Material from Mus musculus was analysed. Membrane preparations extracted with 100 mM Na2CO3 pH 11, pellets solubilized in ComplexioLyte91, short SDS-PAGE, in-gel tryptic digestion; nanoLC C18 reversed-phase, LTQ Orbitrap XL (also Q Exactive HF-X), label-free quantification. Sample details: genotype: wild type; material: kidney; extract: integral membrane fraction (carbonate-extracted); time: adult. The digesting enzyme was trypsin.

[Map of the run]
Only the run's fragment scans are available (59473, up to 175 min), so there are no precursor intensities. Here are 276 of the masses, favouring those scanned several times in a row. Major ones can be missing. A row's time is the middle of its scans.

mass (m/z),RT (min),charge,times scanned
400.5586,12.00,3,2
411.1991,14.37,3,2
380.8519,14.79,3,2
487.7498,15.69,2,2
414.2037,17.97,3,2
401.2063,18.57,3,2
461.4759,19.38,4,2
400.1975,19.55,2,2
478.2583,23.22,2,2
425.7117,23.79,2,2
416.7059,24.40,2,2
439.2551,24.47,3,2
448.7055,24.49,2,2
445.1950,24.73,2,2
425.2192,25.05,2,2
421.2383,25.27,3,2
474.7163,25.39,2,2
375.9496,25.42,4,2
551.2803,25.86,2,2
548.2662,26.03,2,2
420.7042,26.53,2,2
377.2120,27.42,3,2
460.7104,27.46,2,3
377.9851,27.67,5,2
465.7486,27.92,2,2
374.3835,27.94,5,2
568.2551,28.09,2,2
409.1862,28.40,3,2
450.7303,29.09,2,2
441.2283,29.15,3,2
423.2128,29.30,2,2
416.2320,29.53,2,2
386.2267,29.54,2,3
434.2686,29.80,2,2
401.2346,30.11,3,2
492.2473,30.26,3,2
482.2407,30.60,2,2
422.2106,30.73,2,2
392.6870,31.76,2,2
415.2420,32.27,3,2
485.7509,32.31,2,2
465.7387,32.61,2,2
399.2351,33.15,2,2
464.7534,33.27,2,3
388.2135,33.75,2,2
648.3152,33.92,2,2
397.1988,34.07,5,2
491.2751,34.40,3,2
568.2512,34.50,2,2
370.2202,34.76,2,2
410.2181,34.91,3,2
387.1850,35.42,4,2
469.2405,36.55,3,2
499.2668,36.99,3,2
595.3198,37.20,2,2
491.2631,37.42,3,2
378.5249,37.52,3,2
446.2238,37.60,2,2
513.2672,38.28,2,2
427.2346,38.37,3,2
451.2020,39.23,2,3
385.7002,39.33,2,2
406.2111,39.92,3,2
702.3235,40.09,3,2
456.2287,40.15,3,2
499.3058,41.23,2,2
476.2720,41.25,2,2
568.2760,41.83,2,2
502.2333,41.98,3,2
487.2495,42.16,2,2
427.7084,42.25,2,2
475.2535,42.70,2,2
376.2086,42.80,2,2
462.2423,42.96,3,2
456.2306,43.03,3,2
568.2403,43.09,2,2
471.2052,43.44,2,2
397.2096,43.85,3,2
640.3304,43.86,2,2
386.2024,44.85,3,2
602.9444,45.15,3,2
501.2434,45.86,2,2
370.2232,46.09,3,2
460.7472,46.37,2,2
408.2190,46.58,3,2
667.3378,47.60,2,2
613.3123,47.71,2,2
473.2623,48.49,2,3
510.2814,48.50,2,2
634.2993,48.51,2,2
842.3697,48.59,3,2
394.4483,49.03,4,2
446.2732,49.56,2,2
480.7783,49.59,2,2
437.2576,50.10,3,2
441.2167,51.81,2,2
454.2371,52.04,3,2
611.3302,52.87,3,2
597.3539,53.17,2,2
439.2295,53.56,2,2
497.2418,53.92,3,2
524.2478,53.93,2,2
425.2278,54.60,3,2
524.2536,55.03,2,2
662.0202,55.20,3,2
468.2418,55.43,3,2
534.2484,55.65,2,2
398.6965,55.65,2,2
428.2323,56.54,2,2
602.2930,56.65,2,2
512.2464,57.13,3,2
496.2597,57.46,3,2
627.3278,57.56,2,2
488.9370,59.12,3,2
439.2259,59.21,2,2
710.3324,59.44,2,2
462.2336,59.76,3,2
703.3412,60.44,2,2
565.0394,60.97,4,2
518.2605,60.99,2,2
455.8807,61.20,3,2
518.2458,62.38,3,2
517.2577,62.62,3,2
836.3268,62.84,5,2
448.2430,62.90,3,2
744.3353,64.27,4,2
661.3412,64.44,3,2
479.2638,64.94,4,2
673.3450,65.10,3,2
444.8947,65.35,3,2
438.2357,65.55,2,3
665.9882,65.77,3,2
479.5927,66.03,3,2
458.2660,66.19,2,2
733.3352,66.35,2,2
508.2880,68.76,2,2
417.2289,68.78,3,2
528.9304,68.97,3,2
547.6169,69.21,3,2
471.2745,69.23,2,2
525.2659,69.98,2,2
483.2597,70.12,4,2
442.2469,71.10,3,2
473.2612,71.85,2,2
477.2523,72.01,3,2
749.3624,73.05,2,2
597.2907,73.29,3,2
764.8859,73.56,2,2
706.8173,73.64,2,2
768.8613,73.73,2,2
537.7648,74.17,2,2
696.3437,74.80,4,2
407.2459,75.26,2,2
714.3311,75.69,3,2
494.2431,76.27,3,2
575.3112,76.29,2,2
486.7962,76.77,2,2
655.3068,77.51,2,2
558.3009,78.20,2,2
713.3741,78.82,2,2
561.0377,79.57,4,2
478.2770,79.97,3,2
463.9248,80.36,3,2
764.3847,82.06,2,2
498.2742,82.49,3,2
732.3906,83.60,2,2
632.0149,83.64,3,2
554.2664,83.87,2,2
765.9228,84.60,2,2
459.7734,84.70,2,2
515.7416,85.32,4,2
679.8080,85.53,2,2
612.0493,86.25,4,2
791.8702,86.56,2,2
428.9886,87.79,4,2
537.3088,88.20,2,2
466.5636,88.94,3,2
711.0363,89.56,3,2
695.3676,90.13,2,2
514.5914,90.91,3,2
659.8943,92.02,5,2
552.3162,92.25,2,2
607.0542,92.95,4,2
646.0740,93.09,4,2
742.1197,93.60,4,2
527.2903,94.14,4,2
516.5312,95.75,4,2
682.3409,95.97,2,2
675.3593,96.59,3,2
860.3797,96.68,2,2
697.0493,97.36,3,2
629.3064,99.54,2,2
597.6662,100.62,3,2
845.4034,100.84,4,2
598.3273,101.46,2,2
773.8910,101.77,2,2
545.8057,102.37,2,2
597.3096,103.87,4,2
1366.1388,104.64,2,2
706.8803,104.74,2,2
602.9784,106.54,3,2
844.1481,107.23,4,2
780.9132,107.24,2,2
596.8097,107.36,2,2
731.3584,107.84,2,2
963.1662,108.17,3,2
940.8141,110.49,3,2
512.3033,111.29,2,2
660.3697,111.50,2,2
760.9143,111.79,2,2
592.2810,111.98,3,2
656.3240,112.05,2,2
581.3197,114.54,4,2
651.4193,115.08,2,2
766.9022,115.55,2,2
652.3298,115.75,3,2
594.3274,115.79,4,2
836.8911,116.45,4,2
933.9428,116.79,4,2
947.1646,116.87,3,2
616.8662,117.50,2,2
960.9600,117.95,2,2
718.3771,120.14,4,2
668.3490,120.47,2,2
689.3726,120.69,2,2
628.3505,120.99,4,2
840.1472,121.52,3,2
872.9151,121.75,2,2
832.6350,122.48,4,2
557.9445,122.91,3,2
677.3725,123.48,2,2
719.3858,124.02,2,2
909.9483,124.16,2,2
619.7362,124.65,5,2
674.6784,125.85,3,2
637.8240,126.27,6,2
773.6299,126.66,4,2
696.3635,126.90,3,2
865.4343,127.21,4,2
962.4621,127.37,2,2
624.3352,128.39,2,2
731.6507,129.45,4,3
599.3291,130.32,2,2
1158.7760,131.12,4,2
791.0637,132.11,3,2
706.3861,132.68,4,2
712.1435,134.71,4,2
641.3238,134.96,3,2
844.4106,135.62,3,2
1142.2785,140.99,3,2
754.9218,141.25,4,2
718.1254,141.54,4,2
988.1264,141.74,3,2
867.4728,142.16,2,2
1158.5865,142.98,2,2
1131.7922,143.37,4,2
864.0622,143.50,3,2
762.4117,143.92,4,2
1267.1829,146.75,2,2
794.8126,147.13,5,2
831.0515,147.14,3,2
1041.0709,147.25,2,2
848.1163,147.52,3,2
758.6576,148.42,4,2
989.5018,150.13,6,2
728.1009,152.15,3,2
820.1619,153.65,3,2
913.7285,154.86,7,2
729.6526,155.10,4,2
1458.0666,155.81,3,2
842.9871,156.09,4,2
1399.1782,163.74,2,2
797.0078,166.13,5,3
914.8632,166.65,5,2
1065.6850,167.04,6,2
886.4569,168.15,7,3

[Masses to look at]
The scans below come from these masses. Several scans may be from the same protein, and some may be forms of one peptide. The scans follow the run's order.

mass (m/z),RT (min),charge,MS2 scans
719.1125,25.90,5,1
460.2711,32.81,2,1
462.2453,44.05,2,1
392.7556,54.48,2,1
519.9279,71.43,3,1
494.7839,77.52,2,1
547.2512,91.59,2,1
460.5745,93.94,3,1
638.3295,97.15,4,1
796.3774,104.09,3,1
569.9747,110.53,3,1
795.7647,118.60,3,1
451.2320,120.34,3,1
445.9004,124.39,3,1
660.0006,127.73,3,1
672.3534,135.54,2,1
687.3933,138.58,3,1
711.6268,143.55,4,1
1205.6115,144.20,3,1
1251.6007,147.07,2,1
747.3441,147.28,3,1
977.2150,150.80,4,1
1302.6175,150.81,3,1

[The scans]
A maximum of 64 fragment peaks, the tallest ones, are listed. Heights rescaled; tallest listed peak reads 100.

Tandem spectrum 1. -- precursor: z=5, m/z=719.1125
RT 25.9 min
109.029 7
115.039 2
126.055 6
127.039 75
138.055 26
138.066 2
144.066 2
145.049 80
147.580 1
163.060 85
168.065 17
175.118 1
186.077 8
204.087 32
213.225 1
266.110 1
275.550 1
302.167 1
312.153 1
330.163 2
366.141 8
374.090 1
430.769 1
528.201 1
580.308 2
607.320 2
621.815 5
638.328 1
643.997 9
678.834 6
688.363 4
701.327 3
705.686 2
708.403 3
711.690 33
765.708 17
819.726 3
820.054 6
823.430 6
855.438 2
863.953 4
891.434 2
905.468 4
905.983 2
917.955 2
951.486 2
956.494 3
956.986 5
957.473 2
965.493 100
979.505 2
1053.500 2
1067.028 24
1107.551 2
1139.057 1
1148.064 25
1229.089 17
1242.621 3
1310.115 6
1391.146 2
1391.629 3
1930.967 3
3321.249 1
What each peak is: 138.055 = oxonium HexNAc fragment, 144.066 = oxonium HexNAc fragment, 168.065 = oxonium HexNAc-2H2O, 175.118 = y1, 186.077 = oxonium HexNAc-H2O, 204.087 = oxonium HexNAc, 302.167 = y8³⁺, 312.153 = b3-H2O, 330.163 = b3, 366.141 = oxonium HexHexNAc, 580.308 = b5, 621.815 = b11²⁺, 643.997 = Y1³⁺, 708.403 = b6, 711.690 = Y2³⁺, 765.708 = Y3³⁺, 819.726 = Y4³⁺, 820.054 = Y4³⁺+i, 823.430 = b7, 863.953 = Y0²⁺, 951.486 = b8, 965.493 = Y1²⁺, 1067.028 = Y2²⁺, 1148.064 = Y3²⁺, 1229.089 = Y4²⁺, 1242.621 = b11, 1310.115 = Y5²⁺
Proposed peptide: LSEIHKDQPGHPVN[Glycan:HexNAc2Hex9]R (90%)

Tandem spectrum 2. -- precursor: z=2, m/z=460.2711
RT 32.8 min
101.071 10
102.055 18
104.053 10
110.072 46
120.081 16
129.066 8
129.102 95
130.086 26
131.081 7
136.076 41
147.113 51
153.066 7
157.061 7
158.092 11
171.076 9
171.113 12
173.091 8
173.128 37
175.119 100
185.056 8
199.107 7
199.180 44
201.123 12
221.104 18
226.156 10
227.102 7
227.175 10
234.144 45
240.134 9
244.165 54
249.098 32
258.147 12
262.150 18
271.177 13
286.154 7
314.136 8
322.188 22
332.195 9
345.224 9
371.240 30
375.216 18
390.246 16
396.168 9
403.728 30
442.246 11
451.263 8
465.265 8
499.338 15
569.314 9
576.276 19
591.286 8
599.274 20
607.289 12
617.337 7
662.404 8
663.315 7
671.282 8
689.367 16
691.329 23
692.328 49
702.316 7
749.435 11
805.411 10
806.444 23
What each peak is: 136.076 = imm Y, 158.092 = y1-NH3, 171.113 = b2, 175.119 = y1, 240.134 = b3-H2O, 258.147 = b3, 371.240 = y3, 375.216 = y6²⁺, 403.728 = y7²⁺, 451.263 = prec-H2O²⁺, 499.338 = y4, 662.404 = y5, 749.435 = y6, 806.444 = y7
Proposed peptide: LGSYKPVR (99%)

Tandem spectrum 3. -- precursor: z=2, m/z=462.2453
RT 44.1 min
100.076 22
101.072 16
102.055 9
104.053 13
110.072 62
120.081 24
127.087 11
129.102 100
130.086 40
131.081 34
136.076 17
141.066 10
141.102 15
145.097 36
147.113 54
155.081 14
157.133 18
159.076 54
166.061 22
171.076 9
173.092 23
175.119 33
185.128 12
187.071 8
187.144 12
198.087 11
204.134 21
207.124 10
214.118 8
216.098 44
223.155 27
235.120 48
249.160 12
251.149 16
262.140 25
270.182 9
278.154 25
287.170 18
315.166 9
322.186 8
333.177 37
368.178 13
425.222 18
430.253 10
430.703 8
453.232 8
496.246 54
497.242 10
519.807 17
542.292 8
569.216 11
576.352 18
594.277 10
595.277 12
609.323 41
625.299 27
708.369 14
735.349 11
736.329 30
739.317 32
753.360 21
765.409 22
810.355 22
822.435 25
What each peak is: 129.102 = y1-H2O, 130.086 = y1-NH3, 131.081 = a2, 136.076 = imm Y, 141.066 = b2-H2O, 147.113 = y1, 159.076 = b2, 198.087 = b3-H2O, 214.118 = int GGV, 216.098 = b3, 262.140 = y2, 270.182 = int GVL, 287.170 = a4, 315.166 = b4, 333.177 = y3, 609.323 = y5, 765.409 = y7, 822.435 = y8
Proposed peptide: TGGVLYADK (99%)

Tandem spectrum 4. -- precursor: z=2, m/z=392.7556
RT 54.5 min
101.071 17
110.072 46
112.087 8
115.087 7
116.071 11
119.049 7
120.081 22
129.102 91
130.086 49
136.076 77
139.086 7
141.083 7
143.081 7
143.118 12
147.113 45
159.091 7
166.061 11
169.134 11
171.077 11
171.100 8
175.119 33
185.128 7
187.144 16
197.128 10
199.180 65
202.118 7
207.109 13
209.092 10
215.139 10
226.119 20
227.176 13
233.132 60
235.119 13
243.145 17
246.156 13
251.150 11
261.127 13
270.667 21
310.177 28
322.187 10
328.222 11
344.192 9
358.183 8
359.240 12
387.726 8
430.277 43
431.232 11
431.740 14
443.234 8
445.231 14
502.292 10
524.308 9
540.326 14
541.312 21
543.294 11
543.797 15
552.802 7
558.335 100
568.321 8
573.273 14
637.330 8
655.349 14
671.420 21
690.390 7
What each peak is: 101.071 = imm Q, 112.087 = imm R-NH3, 175.119 = y1, 199.180 = a2, 227.176 = b2, 246.156 = y2, 359.240 = y3, 430.277 = y4, 541.312 = y5-NH3, 558.335 = y5, 671.420 = y6
Proposed peptide: LLQAIAR (98%)

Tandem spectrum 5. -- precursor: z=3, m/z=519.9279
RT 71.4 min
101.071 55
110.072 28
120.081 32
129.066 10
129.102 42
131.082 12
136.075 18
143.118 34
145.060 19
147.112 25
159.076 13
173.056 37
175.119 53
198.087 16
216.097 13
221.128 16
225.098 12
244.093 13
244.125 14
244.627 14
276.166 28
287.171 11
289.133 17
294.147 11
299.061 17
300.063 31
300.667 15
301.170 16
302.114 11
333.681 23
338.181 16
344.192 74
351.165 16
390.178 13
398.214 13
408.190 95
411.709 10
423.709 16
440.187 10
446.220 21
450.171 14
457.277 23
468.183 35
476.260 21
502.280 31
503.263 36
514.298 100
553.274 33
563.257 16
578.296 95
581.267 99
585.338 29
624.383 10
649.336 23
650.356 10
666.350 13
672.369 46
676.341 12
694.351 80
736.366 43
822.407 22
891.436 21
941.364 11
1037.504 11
What each peak is: 101.071 = imm Q, 110.072 = imm H, 129.066 = int GA, 129.102 = y1-H2O, 131.082 = int AS-CO, 145.060 = a2, 147.112 = y1, 159.076 = int AS, 173.056 = b2, 216.097 = a3, 225.098 = int SH, 244.093 = b3, 287.171 = y3-CH4SO, 294.147 = y2, 338.181 = int SHL, 344.192 = y4-CH4SO, 390.178 = y4-H2O, 408.190 = y4, 411.709 = b8²⁺, 423.709 = y9-H2O²⁺, 440.187 = a5, 446.220 = b9-H2O²⁺, 450.171 = b5-H2O, 457.277 = y5-CH4SO, 468.183 = b5, 514.298 = y6-CH4SO, 553.274 = a6, 563.257 = b6-H2O, 578.296 = y6, 581.267 = b6, 585.338 = y7-CH4SO, 649.336 = y7, 672.369 = y8-CH4SO, 676.341 = b7-H2O, 694.351 = b7, 736.366 = y8, 822.407 = b8, 891.436 = b9-H2O, 1037.504 = b11
Proposed peptide: DGASHLIQSAGLGGM[Oxidation]K (99%)

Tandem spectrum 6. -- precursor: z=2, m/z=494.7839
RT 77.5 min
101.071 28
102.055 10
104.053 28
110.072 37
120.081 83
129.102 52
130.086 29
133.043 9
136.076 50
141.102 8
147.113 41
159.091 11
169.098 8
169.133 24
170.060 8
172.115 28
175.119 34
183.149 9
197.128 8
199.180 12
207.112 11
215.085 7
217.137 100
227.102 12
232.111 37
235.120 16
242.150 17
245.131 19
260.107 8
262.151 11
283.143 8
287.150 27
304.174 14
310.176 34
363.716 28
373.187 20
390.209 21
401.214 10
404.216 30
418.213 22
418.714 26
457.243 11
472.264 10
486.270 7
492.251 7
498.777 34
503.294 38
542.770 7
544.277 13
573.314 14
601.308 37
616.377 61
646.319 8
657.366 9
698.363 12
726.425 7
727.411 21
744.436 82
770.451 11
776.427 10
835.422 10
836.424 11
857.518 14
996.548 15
What each peak is: 101.071 = imm Q, 104.053 = imm M, 175.119 = y1, 217.137 = a2, 245.131 = b2, 262.151 = y2, 363.716 = y6-H2O²⁺, 373.187 = b3, 390.209 = y3, 486.270 = b4, 503.294 = y4, 616.377 = y5, 726.425 = y6-H2O, 727.411 = b6, 744.436 = y6, 857.518 = y7
Proposed peptide: MLQLIQSR (99%)
Probable second peptide in the scan: FRPAEPHFTSDGSSFYK (4+), giving 147.113 = y1, 304.174 = b2, 310.176 = y2, 457.243 = y3, 472.264 = b4, 544.277 = y4, 601.308 = b5, 698.363 = b6, 835.422 = b7

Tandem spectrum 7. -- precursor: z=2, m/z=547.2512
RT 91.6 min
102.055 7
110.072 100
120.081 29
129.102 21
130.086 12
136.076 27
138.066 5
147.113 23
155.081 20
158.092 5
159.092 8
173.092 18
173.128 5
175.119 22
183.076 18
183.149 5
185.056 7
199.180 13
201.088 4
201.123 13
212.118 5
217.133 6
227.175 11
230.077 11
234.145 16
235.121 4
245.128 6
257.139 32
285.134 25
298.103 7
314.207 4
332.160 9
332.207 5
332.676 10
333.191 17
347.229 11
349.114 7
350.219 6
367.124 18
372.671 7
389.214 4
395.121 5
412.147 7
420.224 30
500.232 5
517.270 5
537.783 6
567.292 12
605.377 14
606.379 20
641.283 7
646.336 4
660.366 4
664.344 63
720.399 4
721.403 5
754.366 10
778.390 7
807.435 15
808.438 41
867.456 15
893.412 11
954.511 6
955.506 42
What each peak is: 102.055 = a1, 120.081 = imm F, 129.102 = y1-H2O, 130.086 = y1-NH3, 147.113 = y1, 159.092 = imm W, 173.092 = a2, 183.076 = b2-H2O, 201.088 = b2, 298.103 = b3-H2O, 332.160 = int PFS, 332.676 = y5²⁺, 333.191 = y2, 412.147 = b4-H2O, 420.224 = y3, 567.292 = y4, 646.336 = y5-H2O, 664.344 = y5, 778.390 = y6, 893.412 = y7
Proposed peptide: EADNPFSWK (99%)

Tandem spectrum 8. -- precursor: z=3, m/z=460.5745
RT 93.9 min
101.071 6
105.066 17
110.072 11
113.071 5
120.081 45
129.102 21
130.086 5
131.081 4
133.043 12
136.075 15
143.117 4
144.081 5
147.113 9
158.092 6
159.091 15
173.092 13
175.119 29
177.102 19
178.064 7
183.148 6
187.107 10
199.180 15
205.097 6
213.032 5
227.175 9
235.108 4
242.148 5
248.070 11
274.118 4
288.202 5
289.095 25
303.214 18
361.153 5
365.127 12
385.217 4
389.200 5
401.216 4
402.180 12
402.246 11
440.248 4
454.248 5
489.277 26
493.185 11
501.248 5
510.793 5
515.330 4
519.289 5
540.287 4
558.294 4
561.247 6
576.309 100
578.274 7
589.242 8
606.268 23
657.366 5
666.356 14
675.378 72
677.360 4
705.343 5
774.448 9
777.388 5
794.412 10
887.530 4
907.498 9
What each peak is: 101.071 = imm Q, 120.081 = imm F, 133.043 = imm C(cam), 158.092 = y1-NH3, 175.119 = y1, 177.102 = a2, 187.107 = int VS, 205.097 = b2, 242.148 = int QL, 288.202 = y2, 289.095 = int C[Carbamidomethyl]Q, 365.127 = b3, 385.217 = y3-NH3, 402.180 = int C[Carbamidomethyl]QL, 402.246 = y3, 489.277 = y4, 493.185 = b4, 501.248 = int C[Carbamidomethyl]QLV, 558.294 = y5-H2O, 576.309 = y5, 578.274 = a5, 589.242 = b5-NH3, 606.268 = b5, 657.366 = y6-H2O, 675.378 = y6, 705.343 = b6, 774.448 = y7, 887.530 = y8
Proposed peptide: GFC[Carbamidomethyl]QLVVSSNLR (99%)

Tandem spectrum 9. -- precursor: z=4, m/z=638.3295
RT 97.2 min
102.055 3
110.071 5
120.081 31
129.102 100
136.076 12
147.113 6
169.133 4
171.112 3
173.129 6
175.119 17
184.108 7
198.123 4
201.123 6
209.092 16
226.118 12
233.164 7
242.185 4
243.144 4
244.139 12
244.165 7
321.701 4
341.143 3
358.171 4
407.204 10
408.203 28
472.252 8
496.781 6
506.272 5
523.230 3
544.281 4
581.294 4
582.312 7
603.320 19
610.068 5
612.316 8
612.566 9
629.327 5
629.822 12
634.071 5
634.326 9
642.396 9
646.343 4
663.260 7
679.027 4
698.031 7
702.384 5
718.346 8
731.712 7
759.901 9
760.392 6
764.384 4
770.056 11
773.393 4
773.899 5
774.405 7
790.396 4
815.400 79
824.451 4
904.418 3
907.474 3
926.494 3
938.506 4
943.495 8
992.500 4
What each peak is: 120.081 = imm F, 173.129 = int SL-CO, 175.119 = y1, 201.123 = int SL, 226.118 = b2-NH3, 242.185 = int LK, 243.144 = b2, 341.143 = b3-NH3, 358.171 = b3, 408.203 = y7²⁺, 472.252 = y8²⁺, 603.320 = y5, 634.071 = prec-NH3⁴⁺, 634.326 = prec-NH3⁴⁺+i, 679.027 = y18³⁺, 698.031 = y19³⁺, 702.384 = y12²⁺, 718.346 = y6, 731.712 = y20³⁺, 759.901 = y13²⁺, 770.056 = y21³⁺, 815.400 = y7, 904.418 = b9, 943.495 = y8
Proposed peptide: NKDTGPSGFKDLFSLKPDQSNVR (99%)

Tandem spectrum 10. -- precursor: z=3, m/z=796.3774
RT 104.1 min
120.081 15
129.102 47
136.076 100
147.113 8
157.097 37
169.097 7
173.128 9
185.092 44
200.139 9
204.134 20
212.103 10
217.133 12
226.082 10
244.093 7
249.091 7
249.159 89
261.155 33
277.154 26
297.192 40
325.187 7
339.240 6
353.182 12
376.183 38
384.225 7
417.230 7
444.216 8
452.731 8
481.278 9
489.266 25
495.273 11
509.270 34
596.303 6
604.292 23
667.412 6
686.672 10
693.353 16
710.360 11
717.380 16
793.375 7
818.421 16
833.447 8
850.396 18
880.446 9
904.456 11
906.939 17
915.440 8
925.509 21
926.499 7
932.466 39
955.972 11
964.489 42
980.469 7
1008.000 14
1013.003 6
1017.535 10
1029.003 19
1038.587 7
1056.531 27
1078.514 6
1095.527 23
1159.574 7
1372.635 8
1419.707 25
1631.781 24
What each peak is: 120.081 = imm F, 129.102 = y1-H2O, 136.076 = imm Y, 147.113 = y1, 204.134 = y2, 226.082 = b2-H2O, 244.093 = b2, 793.375 = y13²⁺, 850.396 = y14²⁺, 906.939 = y15²⁺, 980.469 = y16²⁺, 1029.003 = y17²⁺, 1372.635 = b12
Proposed peptide: ENSPFINNVEVERESYFEGK (90%)

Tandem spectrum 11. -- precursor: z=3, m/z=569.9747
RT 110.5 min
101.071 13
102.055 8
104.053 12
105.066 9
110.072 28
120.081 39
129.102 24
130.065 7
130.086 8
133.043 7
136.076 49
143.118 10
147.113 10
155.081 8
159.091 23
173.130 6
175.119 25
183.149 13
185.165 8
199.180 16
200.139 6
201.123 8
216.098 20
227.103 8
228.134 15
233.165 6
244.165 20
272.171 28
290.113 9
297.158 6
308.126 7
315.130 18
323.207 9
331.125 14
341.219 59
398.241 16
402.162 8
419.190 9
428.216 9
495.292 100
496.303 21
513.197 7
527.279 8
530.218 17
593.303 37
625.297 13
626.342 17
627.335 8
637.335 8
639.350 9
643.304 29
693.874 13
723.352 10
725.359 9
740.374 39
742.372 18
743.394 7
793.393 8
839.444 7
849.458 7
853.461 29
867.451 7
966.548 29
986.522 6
What each peak is: 101.071 = imm Q, 104.053 = imm M, 129.102 = y1-H2O, 130.086 = y1-NH3, 147.113 = y1, 155.081 = int PG, 200.139 = int LN-CO, 216.098 = b2, 228.134 = int LN, 244.165 = y2, 315.130 = int QDA, 323.207 = y3-H2O, 331.125 = b3, 341.219 = y3, 398.241 = y4, 402.162 = b4, 428.216 = int DAQL, 495.292 = y5, 513.197 = b5-NH3, 530.218 = b5, 625.297 = b6-H2O, 643.304 = b6, 723.352 = y7-NH3, 740.374 = y7, 742.372 = b7, 853.461 = y8, 966.548 = y9
Proposed peptide: SQDAQLVLLNMPGPPK (99%)

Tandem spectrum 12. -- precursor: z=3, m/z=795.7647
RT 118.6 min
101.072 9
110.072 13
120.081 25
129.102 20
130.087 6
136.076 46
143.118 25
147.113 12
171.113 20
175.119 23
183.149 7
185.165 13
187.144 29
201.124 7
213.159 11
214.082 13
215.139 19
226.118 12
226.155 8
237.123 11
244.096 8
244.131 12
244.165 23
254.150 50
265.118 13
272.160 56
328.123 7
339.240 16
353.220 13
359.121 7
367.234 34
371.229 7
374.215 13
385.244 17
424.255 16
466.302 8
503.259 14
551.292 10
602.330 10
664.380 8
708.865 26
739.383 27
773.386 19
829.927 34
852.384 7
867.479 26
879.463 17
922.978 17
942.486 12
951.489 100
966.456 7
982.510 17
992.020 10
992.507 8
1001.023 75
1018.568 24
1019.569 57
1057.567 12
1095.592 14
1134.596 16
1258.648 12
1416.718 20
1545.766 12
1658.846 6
What each peak is: 101.072 = imm Q, 110.072 = imm H, 136.076 = imm Y, 143.118 = a2, 171.113 = b2, 175.119 = y1, 185.165 = int IV-CO, 187.144 = int LT-CO, 213.159 = int IV, 215.139 = int LT, 237.123 = int TY-CO, 244.131 = int DK, 244.165 = a3, 254.150 = b3-H2O, 265.118 = int TY, 272.160 = b3, 367.234 = b4-H2O, 371.229 = int TIVG, 374.215 = y3, 385.244 = b4, 466.302 = b5-H2O, 503.259 = y4, 602.330 = y5, 708.865 = y12²⁺, 739.383 = y6, 773.386 = y13²⁺, 829.927 = y14²⁺, 867.479 = y7, 879.463 = y15²⁺, 922.978 = y16²⁺, 942.486 = y17-H2O²⁺, 951.489 = y17²⁺, 982.510 = y8, 992.020 = y18-H2O²⁺, 992.507 = y18-NH3²⁺, 1001.023 = y18²⁺, 1057.567 = y19²⁺, 1095.592 = y9, 1258.648 = y10, 1416.718 = y12, 1545.766 = y13, 1658.846 = y14
Proposed peptide: GLTIVGSVLEGTYLDKHVEAQR (99%)

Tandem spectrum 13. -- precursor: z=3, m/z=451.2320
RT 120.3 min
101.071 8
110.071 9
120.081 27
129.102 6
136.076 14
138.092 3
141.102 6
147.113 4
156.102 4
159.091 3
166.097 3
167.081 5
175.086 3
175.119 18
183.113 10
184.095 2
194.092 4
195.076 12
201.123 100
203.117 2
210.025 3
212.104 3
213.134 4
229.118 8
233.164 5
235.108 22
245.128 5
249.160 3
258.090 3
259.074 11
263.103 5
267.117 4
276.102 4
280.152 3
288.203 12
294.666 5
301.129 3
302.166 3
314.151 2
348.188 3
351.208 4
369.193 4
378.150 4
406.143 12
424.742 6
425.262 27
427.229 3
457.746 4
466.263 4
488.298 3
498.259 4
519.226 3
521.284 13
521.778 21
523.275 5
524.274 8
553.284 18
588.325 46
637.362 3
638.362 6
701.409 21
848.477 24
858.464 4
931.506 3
What each peak is: 101.071 = imm Q, 110.071 = imm H, 120.081 = imm F, 136.076 = imm Y, 175.119 = y1, 201.123 = a2, 213.134 = y3²⁺, 229.118 = b2, 276.102 = int QM[Oxidation], 288.203 = y2, 294.666 = y4²⁺, 301.129 = int YH, 351.208 = y5²⁺, 424.742 = y6²⁺, 425.262 = y3, 466.263 = y7-CH4SO²⁺, 498.259 = y7²⁺, 588.325 = y4, 701.409 = y5, 848.477 = y6
Proposed peptide: DLQM[Oxidation]FLYHLR (99%)

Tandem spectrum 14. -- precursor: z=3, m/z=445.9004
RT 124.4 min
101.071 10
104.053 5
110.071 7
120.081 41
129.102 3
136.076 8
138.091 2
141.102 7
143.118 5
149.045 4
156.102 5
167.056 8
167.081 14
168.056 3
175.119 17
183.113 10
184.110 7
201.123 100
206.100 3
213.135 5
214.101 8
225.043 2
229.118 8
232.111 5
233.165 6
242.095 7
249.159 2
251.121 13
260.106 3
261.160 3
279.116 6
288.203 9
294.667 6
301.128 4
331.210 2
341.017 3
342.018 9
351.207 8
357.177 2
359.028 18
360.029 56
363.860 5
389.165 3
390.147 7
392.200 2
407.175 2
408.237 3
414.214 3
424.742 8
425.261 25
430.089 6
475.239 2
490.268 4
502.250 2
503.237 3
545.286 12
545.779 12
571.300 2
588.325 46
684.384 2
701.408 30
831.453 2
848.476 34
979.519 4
Against scan 13, this peptide measures about 15.99 Da lighter. Shared peaks include that scan's y3, y3²⁺, y4, y4²⁺, y5, y5²⁺, y6 and y6²⁺. Moved by the same mass, divided by the ion's charge: that scan's y7²⁺ to 490.268.
What each peak is: 101.071 = imm Q, 104.053 = imm M, 110.071 = imm H, 120.081 = imm F, 136.076 = imm Y, 175.119 = y1, 201.123 = a2, 213.135 = y3²⁺, 229.118 = b2, 232.111 = int QM-CO, 233.165 = int FL-CO, 251.121 = int MF-CO, 260.106 = int QM, 261.160 = int FL, 279.116 = int MF, 288.203 = y2, 294.667 = y4²⁺, 301.128 = int YH, 351.207 = y5²⁺, 357.177 = b3, 392.200 = int MFL, 407.175 = int QMF, 408.237 = y3-NH3, 414.214 = int LYH, 424.742 = y6²⁺, 425.261 = y3, 490.268 = y7²⁺, 545.779 = y8-NH3²⁺, 571.300 = y4-NH3, 588.325 = y4, 684.384 = y5-NH3, 701.408 = y5, 831.453 = y6-NH3, 848.476 = y6, 979.519 = y7
Proposed peptide: DLQMFLYHLR (99%)

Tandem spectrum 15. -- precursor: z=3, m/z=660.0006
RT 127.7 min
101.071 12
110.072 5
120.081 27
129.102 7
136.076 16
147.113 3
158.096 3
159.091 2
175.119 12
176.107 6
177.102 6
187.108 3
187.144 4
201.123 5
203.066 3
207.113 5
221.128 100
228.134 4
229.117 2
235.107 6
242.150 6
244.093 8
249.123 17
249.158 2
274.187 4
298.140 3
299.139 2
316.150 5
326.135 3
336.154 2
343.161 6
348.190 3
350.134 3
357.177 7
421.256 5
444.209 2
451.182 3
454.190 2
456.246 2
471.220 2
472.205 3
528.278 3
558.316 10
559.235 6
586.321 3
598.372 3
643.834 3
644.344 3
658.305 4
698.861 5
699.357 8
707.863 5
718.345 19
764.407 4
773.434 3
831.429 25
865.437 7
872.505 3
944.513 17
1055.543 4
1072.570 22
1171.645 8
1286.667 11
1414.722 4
What each peak is: 101.071 = imm Q, 110.072 = imm H, 120.081 = imm F, 175.119 = y1, 201.123 = int DI-CO, 203.066 = int SD, 207.113 = int FS-CO, 221.128 = a2, 228.134 = int VQ, 229.117 = int DI, 235.107 = int FS, 242.150 = int IQ, 244.093 = int QD, 249.123 = b2, 274.187 = y2, 298.140 = int SDI-H2O, 316.150 = int SDI, 336.154 = b3, 343.161 = int QDV, 350.134 = int FSD, 357.177 = int DIQ, 421.256 = y3, 444.209 = int SDIQ, 451.182 = b4, 456.246 = int IQDV, 471.220 = int QDVQ, 472.205 = int DIQD, 528.278 = y8-NH3²⁺, 558.316 = y4, 586.321 = y9²⁺, 643.834 = y10²⁺, 698.861 = y11-H2O²⁺, 699.357 = y11-NH3²⁺, 707.863 = y11²⁺, 718.345 = y5, 764.407 = y12²⁺, 831.429 = y6, 865.437 = y14²⁺, 944.513 = y7, 1055.543 = y8-NH3, 1072.570 = y8, 1171.645 = y9, 1286.667 = y10, 1414.722 = y11
Proposed peptide: TFSDIQDVQILC[Carbamidomethyl]HFVR (99%)

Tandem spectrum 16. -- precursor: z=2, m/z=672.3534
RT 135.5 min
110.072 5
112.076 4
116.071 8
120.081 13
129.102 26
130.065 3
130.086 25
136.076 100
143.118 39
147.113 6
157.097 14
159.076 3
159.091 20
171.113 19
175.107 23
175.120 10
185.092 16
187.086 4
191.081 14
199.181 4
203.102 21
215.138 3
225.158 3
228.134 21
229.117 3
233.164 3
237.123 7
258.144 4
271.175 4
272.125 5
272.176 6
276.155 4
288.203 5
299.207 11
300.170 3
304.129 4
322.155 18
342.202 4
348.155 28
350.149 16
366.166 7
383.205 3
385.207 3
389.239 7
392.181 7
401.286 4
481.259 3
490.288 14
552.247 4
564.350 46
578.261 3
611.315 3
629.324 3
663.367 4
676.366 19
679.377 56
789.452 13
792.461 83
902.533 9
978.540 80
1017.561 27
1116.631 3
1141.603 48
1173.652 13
What each peak is: 136.076 = imm Y, 159.091 = imm W, 175.107 = a2, 175.120 = y1, 185.092 = b2-H2O, 203.102 = b2, 229.117 = int ID, 271.175 = y2-NH3, 272.176 = int WI-CO, 288.203 = y2, 300.170 = int WI, 322.155 = int YW-CO, 348.155 = b3-H2O, 350.149 = int YW, 366.166 = b3, 392.181 = int IDY, 401.286 = y3, 481.259 = y7-NH3²⁺, 552.247 = b4, 564.350 = y4, 578.261 = int YWID, 679.377 = y5, 792.461 = y6, 978.540 = y7, 1141.603 = y8
Proposed peptide: TTYWIDYILR (99%)

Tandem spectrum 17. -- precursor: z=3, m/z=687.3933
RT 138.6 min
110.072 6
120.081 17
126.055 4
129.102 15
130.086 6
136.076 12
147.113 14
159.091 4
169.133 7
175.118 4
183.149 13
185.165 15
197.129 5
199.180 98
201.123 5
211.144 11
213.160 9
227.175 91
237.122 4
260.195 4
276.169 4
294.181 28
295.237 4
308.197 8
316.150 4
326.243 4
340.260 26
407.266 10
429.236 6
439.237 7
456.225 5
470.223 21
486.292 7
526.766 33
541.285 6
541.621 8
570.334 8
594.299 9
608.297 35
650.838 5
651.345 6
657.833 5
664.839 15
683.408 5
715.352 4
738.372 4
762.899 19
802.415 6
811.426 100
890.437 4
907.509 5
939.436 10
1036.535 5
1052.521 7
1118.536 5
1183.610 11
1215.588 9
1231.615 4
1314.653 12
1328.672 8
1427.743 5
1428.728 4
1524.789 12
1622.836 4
What each peak is: 110.072 = imm H, 120.081 = imm F, 129.102 = y1-H2O, 130.086 = y1-NH3, 136.076 = imm Y, 147.113 = y1, 169.133 = int VP-CO, 183.149 = int PI-CO, 185.165 = int IV-CO, 197.129 = int VP, 199.180 = a2, 211.144 = int PI, 213.160 = int IV, 227.175 = b2, 276.169 = y2-H2O, 294.181 = y2, 308.197 = int PPI, 326.243 = int IIV, 340.260 = b3, 407.266 = y3, 439.237 = int PPIM, 570.334 = y4, 657.833 = y10²⁺, 683.408 = y5, 715.352 = int PPIMFE, 762.899 = y12²⁺, 802.415 = y13-H2O²⁺, 811.426 = y13²⁺, 907.509 = y7, 1036.535 = y8, 1183.610 = y9, 1314.653 = y10, 1427.743 = y11, 1524.789 = y12
Proposed peptide: IIIVPPIMFESHLYIFK (99%)

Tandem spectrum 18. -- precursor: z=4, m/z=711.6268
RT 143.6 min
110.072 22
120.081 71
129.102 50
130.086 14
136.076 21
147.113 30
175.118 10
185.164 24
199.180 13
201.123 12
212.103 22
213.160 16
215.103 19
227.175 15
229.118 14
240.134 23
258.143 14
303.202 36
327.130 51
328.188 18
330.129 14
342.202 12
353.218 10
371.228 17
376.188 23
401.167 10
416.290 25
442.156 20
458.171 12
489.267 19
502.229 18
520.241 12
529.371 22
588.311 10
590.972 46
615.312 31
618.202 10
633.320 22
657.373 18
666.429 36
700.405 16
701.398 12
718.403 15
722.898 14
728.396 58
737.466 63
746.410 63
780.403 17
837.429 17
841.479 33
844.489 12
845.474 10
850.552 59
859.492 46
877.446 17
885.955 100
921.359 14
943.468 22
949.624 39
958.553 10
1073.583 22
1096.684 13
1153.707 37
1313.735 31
What each peak is: 110.072 = imm H, 120.081 = imm F, 129.102 = y1-H2O, 130.086 = y1-NH3, 147.113 = y1, 185.164 = int LV-CO, 199.180 = int LL-CO, 201.123 = int DL-CO, 212.103 = int PN, 213.160 = int LV, 215.103 = int VD, 227.175 = int LL, 229.118 = int DL, 240.134 = b2-H2O, 258.143 = b2, 303.202 = y3, 327.130 = int DPN, 328.188 = int LVD, 342.202 = int DLL, 376.188 = int FDL, 416.290 = y4, 442.156 = int DPND, 458.171 = int PNDM, 489.267 = int FDLL, 502.229 = b4-H2O, 520.241 = b4, 529.371 = y5, 590.972 = y16³⁺, 615.312 = b5-H2O, 618.202 = int PNDMC[Carbamidomethyl], 633.320 = b5, 657.373 = y12²⁺, 666.429 = y6, 722.898 = y13²⁺, 728.396 = b6-H2O, 737.466 = y7, 746.410 = b6, 780.403 = y14²⁺, 837.429 = y15²⁺, 841.479 = b7-H2O, 850.552 = y8, 859.492 = b7, 877.446 = y16-NH3²⁺, 885.955 = y16²⁺, 943.468 = y17²⁺, 949.624 = y9, 958.553 = b8, 1073.583 = b9, 1096.684 = y10, 1153.707 = y11, 1313.735 = y12
Proposed peptide: EKFDLLLVDPNDMC[Carbamidomethyl]GFVIAHLLGVK (99%)

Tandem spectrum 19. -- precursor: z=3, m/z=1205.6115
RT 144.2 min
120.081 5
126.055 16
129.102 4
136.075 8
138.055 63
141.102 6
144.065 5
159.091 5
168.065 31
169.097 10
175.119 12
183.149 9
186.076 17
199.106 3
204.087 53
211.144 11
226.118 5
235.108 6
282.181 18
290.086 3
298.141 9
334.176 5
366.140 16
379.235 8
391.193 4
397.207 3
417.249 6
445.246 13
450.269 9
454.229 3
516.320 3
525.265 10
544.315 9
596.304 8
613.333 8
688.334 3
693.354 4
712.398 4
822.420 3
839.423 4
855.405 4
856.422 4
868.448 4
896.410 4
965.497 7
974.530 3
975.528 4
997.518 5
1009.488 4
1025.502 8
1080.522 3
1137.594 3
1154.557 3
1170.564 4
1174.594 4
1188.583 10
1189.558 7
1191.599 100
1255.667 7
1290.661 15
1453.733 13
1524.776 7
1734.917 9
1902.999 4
What each peak is: 120.081 = imm F, 136.075 = imm Y, 159.091 = imm W, 175.119 = y1, 226.118 = int GAP, 235.108 = b2, 282.181 = int APL, 298.141 = int PAE, 334.176 = b3, 379.235 = int PAPL, 391.193 = y3, 397.207 = int PAEV, 445.246 = int PLAY, 450.269 = int PAPLA, 454.229 = int PAEVG, 525.265 = int PAEVGA, 544.315 = int PLAYV, 596.304 = y10²⁺, 613.333 = int PAPLAY, 688.334 = int PEFNSL, 839.423 = b8, 965.497 = y8, 997.518 = a9, 1025.502 = b9, 1170.564 = b10-H2O, 1188.583 = b10, 1191.599 = y10, 1290.661 = y11, 1453.733 = y12, 1524.776 = y13, 1734.917 = y15, 1902.999 = y17
Proposed peptide: YAVFSTGLWYPAEVGAPAPLAYVPEFNSLLTDR (90%)

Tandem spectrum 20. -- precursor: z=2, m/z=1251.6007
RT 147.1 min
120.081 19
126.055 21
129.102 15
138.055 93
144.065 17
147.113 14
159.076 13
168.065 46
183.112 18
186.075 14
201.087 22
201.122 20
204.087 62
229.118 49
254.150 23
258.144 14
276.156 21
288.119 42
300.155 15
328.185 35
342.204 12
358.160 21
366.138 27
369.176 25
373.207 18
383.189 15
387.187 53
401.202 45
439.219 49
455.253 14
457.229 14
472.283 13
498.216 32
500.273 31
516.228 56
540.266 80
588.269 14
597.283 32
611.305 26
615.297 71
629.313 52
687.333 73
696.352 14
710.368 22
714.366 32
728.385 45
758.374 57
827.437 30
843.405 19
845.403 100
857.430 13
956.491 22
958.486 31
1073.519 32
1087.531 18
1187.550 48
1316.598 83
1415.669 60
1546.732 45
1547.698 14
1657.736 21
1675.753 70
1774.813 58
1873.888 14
What each peak is: 120.081 = imm F, 129.102 = y1-H2O, 147.113 = y1, 159.076 = int SA, 183.112 = b2-H2O, 201.087 = int AE, 201.122 = b2, 229.118 = int EV, 254.150 = b3-H2O, 258.144 = y2-H2O, 276.156 = y2, 288.119 = int SAE, 300.155 = int AEV, 328.185 = int VEV, 358.160 = int EVE, 373.207 = a4, 383.189 = b4-H2O, 387.187 = int SAEV, 401.202 = b4, 439.219 = y3, 457.229 = int EVEV, 500.273 = b5, 540.266 = y4, 611.305 = b6-H2O, 629.313 = b6, 687.333 = y5, 710.368 = b7-H2O, 728.385 = b7, 758.374 = y6, 845.403 = y7, 956.491 = b9, 958.486 = y8, 1073.519 = y9, 1087.531 = b10, 1187.550 = y10, 1316.598 = y11, 1415.669 = y12, 1657.736 = y14-H2O, 1675.753 = y14, 1774.813 = y15, 1873.888 = y16
Proposed peptide: ISAEVEVVEMVENDISAFTYEK (99%)

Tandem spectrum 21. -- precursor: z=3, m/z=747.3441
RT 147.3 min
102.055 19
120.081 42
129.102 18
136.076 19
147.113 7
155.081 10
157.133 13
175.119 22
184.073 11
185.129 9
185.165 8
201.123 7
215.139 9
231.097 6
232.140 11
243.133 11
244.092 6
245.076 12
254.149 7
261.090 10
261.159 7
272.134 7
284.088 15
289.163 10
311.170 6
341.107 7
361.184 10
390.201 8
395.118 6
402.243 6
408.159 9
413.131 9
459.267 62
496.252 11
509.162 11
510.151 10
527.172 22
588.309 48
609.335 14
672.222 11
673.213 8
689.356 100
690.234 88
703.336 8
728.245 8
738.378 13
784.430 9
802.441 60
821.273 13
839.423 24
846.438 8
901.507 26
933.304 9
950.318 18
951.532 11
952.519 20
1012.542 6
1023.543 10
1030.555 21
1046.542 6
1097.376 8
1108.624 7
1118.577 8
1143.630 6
What each peak is: 102.055 = imm E, 120.081 = imm F, 136.076 = imm Y, 175.119 = y1, 215.139 = int LT, 231.097 = int TE, 243.133 = int LE, 244.092 = int EN, 245.076 = int DE, 261.090 = int ME, 261.159 = int FL, 272.134 = y2-NH3, 284.088 = b3, 289.163 = y2, 390.201 = int EFL, 395.118 = b4-H2O, 402.243 = y3, 408.159 = int MEF, 413.131 = b4, 459.267 = y4, 509.162 = b5-H2O, 510.151 = b5-NH3, 527.172 = b5, 588.309 = y5, 672.222 = b6-H2O, 673.213 = b6-NH3, 689.356 = y6, 690.234 = b6, 784.430 = y7-H2O, 802.441 = y7, 821.273 = b7, 901.507 = y8, 933.304 = b8-NH3, 950.318 = b8, 1012.542 = y9-H2O, 1030.555 = y9, 1097.376 = b9, 1143.630 = y10
Proposed peptide: [Gln->pyro-Glu]-QGDENYMEFLEVLTEGLNR (99%)

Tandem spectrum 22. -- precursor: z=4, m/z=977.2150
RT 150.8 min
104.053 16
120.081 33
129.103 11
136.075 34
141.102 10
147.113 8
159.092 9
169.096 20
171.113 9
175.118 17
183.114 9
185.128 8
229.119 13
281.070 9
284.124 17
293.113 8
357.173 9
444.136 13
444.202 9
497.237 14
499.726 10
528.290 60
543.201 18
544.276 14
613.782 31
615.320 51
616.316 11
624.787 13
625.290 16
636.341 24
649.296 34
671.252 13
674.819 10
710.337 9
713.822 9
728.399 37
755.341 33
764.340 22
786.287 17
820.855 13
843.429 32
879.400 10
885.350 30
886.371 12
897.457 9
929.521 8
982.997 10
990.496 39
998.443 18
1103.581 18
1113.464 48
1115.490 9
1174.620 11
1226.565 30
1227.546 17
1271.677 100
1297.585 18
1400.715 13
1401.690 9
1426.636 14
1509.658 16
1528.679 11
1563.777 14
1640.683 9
What each peak is: 104.053 = imm M, 120.081 = imm F, 136.075 = imm Y, 141.102 = int PA-CO, 169.096 = int PA, 171.113 = int VA, 175.118 = y1, 185.128 = int LA, 229.119 = int LD, 281.070 = b2, 293.113 = int YE, 357.173 = int ADGL, 444.136 = b3, 499.726 = b9²⁺, 528.290 = y4, 543.201 = b4, 544.276 = int PALFD, 613.782 = b11²⁺, 615.320 = y5, 636.341 = y11²⁺, 649.296 = b12²⁺, 671.252 = b6, 713.822 = b13²⁺, 728.399 = y6, 755.341 = b14-H2O²⁺, 764.340 = b14²⁺, 786.287 = b7, 820.855 = b15-H2O²⁺, 843.429 = y7, 879.400 = b16²⁺, 885.350 = b8, 990.496 = y8, 998.443 = b9, 1103.581 = y9, 1113.464 = b10, 1174.620 = y10, 1226.565 = b11, 1271.677 = y11, 1297.585 = b12, 1400.715 = y12, 1426.636 = b13, 1509.658 = b14-H2O, 1563.777 = y13, 1640.683 = b15-H2O
Proposed peptide: C[Pyro-carbamidomethyl]HYVGADVLDLAETMVASADGLAYEPALFDLSPQQR (75%)

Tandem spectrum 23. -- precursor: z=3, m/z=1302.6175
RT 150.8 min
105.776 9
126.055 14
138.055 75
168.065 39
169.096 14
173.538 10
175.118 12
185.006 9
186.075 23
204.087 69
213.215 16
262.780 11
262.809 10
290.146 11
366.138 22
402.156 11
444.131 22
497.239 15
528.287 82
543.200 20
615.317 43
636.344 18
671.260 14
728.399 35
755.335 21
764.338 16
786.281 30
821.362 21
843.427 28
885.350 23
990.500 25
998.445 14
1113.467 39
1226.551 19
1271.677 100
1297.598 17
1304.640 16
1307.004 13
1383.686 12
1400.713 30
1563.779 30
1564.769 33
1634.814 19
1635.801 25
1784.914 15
What each peak is: 169.096 = int PA, 175.118 = y1, 444.131 = b3, 528.287 = y4, 543.200 = b4, 615.317 = y5, 636.344 = y11²⁺, 671.260 = b6, 728.399 = y6, 755.335 = b14-H2O²⁺, 764.338 = b14²⁺, 786.281 = b7, 843.427 = y7, 885.350 = b8, 990.500 = y8, 998.445 = b9, 1113.467 = b10, 1226.551 = b11, 1271.677 = y11, 1297.598 = b12, 1383.686 = y12-NH3, 1400.713 = y12, 1563.779 = y13, 1634.814 = y14
Proposed peptide: C[Pyro-carbamidomethyl]HYVGADVLDLAETMVASADGLAYEPALFDLSPQQR (70%)

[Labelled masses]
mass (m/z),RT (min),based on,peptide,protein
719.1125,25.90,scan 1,LSEIHKDQPGHPVN[Glycan:HexNAc2Hex9]R,Ugt8
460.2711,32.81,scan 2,LGSYKPVR,Ergic2
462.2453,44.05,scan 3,TGGVLYADK,Pipox
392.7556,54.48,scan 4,LLQAIAR,Slc12a7 (or a close relative)
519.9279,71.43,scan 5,DGASHLIQSAGLGGM[Oxidation]K,Slc12a7
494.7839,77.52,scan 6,MLQLIQSR,Ergic2
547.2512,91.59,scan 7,EADNPFSWK,Slc12a7
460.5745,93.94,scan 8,GFC[Carbamidomethyl]QLVVSSNLR,Slc12a7
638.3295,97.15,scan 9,NKDTGPSGFKDLFSLKPDQSNVR,Slc12a7
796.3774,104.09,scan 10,ENSPFINNVEVERESYFEGK,Slc12a7
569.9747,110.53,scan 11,SQDAQLVLLNMPGPPK,Slc12a7
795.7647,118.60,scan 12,GLTIVGSVLEGTYLDKHVEAQR,Slc12a7
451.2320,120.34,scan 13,DLQM[Oxidation]FLYHLR,Slc12a7
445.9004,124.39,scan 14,DLQMFLYHLR,Slc12a7
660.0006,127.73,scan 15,TFSDIQDVQILC[Carbamidomethyl]HFVR,Pipox
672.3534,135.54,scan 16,TTYWIDYILR,Ugt8
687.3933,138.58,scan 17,IIIVPPIMFESHLYIFK,Ugt8
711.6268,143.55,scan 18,EKFDLLLVDPNDMC[Carbamidomethyl]GFVIAHLLGVK,Ugt8
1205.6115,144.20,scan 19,YAVFSTGLWYPAEVGAPAPLAYVPEFNSLLTDR,Ugt8
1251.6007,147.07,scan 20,ISAEVEVVEMVENDISAFTYEK,Slc12a7
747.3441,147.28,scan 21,[Gln->pyro-Glu]-QGDENYMEFLEVLTEGLNR,Slc12a7
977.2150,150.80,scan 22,C[Pyro-carbamidomethyl]HYVGADVLDLAETMVASADGLAYEPALFDLSPQQR (uncertain),"Ergic2, if the peptide is right"
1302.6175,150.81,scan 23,C[Pyro-carbamidomethyl]HYVGADVLDLAETMVASADGLAYEPALFDLSPQQR (uncertain),"Ergic2, if the peptide is right"

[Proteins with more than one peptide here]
- Scans 1, 16, 17, 18 and 19: 5 peptides of 2-hydroxyacylsphingosine 1-beta-galactosyltransferase (Ugt8, Q64676). These scans cover residues 23-39, 130-187 and 429-453 of its 541 residues.
- Scans 2 and 6: 2 peptides of Endoplasmic reticulum-Golgi intermediate compartment protein 2 (Ergic2, Q9CR89). These scans cover residues 126-133 and 349-356 of its 377 residues. Scans 22 and 23 may belong here too.
- Scans 3 and 15: 2 peptides of Peroxisomal sarcosine oxidase (Pipox, Q9D826). These scans cover residues 145-153 and 288-303 of its 390 residues.
- Scans 4, 5, 7, 8, 9, 10, 11, 12, 13, 14, 20 and 21: 11 peptides of Solute carrier family 12 member 7 (Slc12a7, Q9WVL3). These scans cover residues 48-67, 529-535, 723-744, 760-787, 801-809, 894-925, 993-1015, 1031-1046 and 1049-1067 of its 1083 residues. 1 of the peptides could also come from a close relative.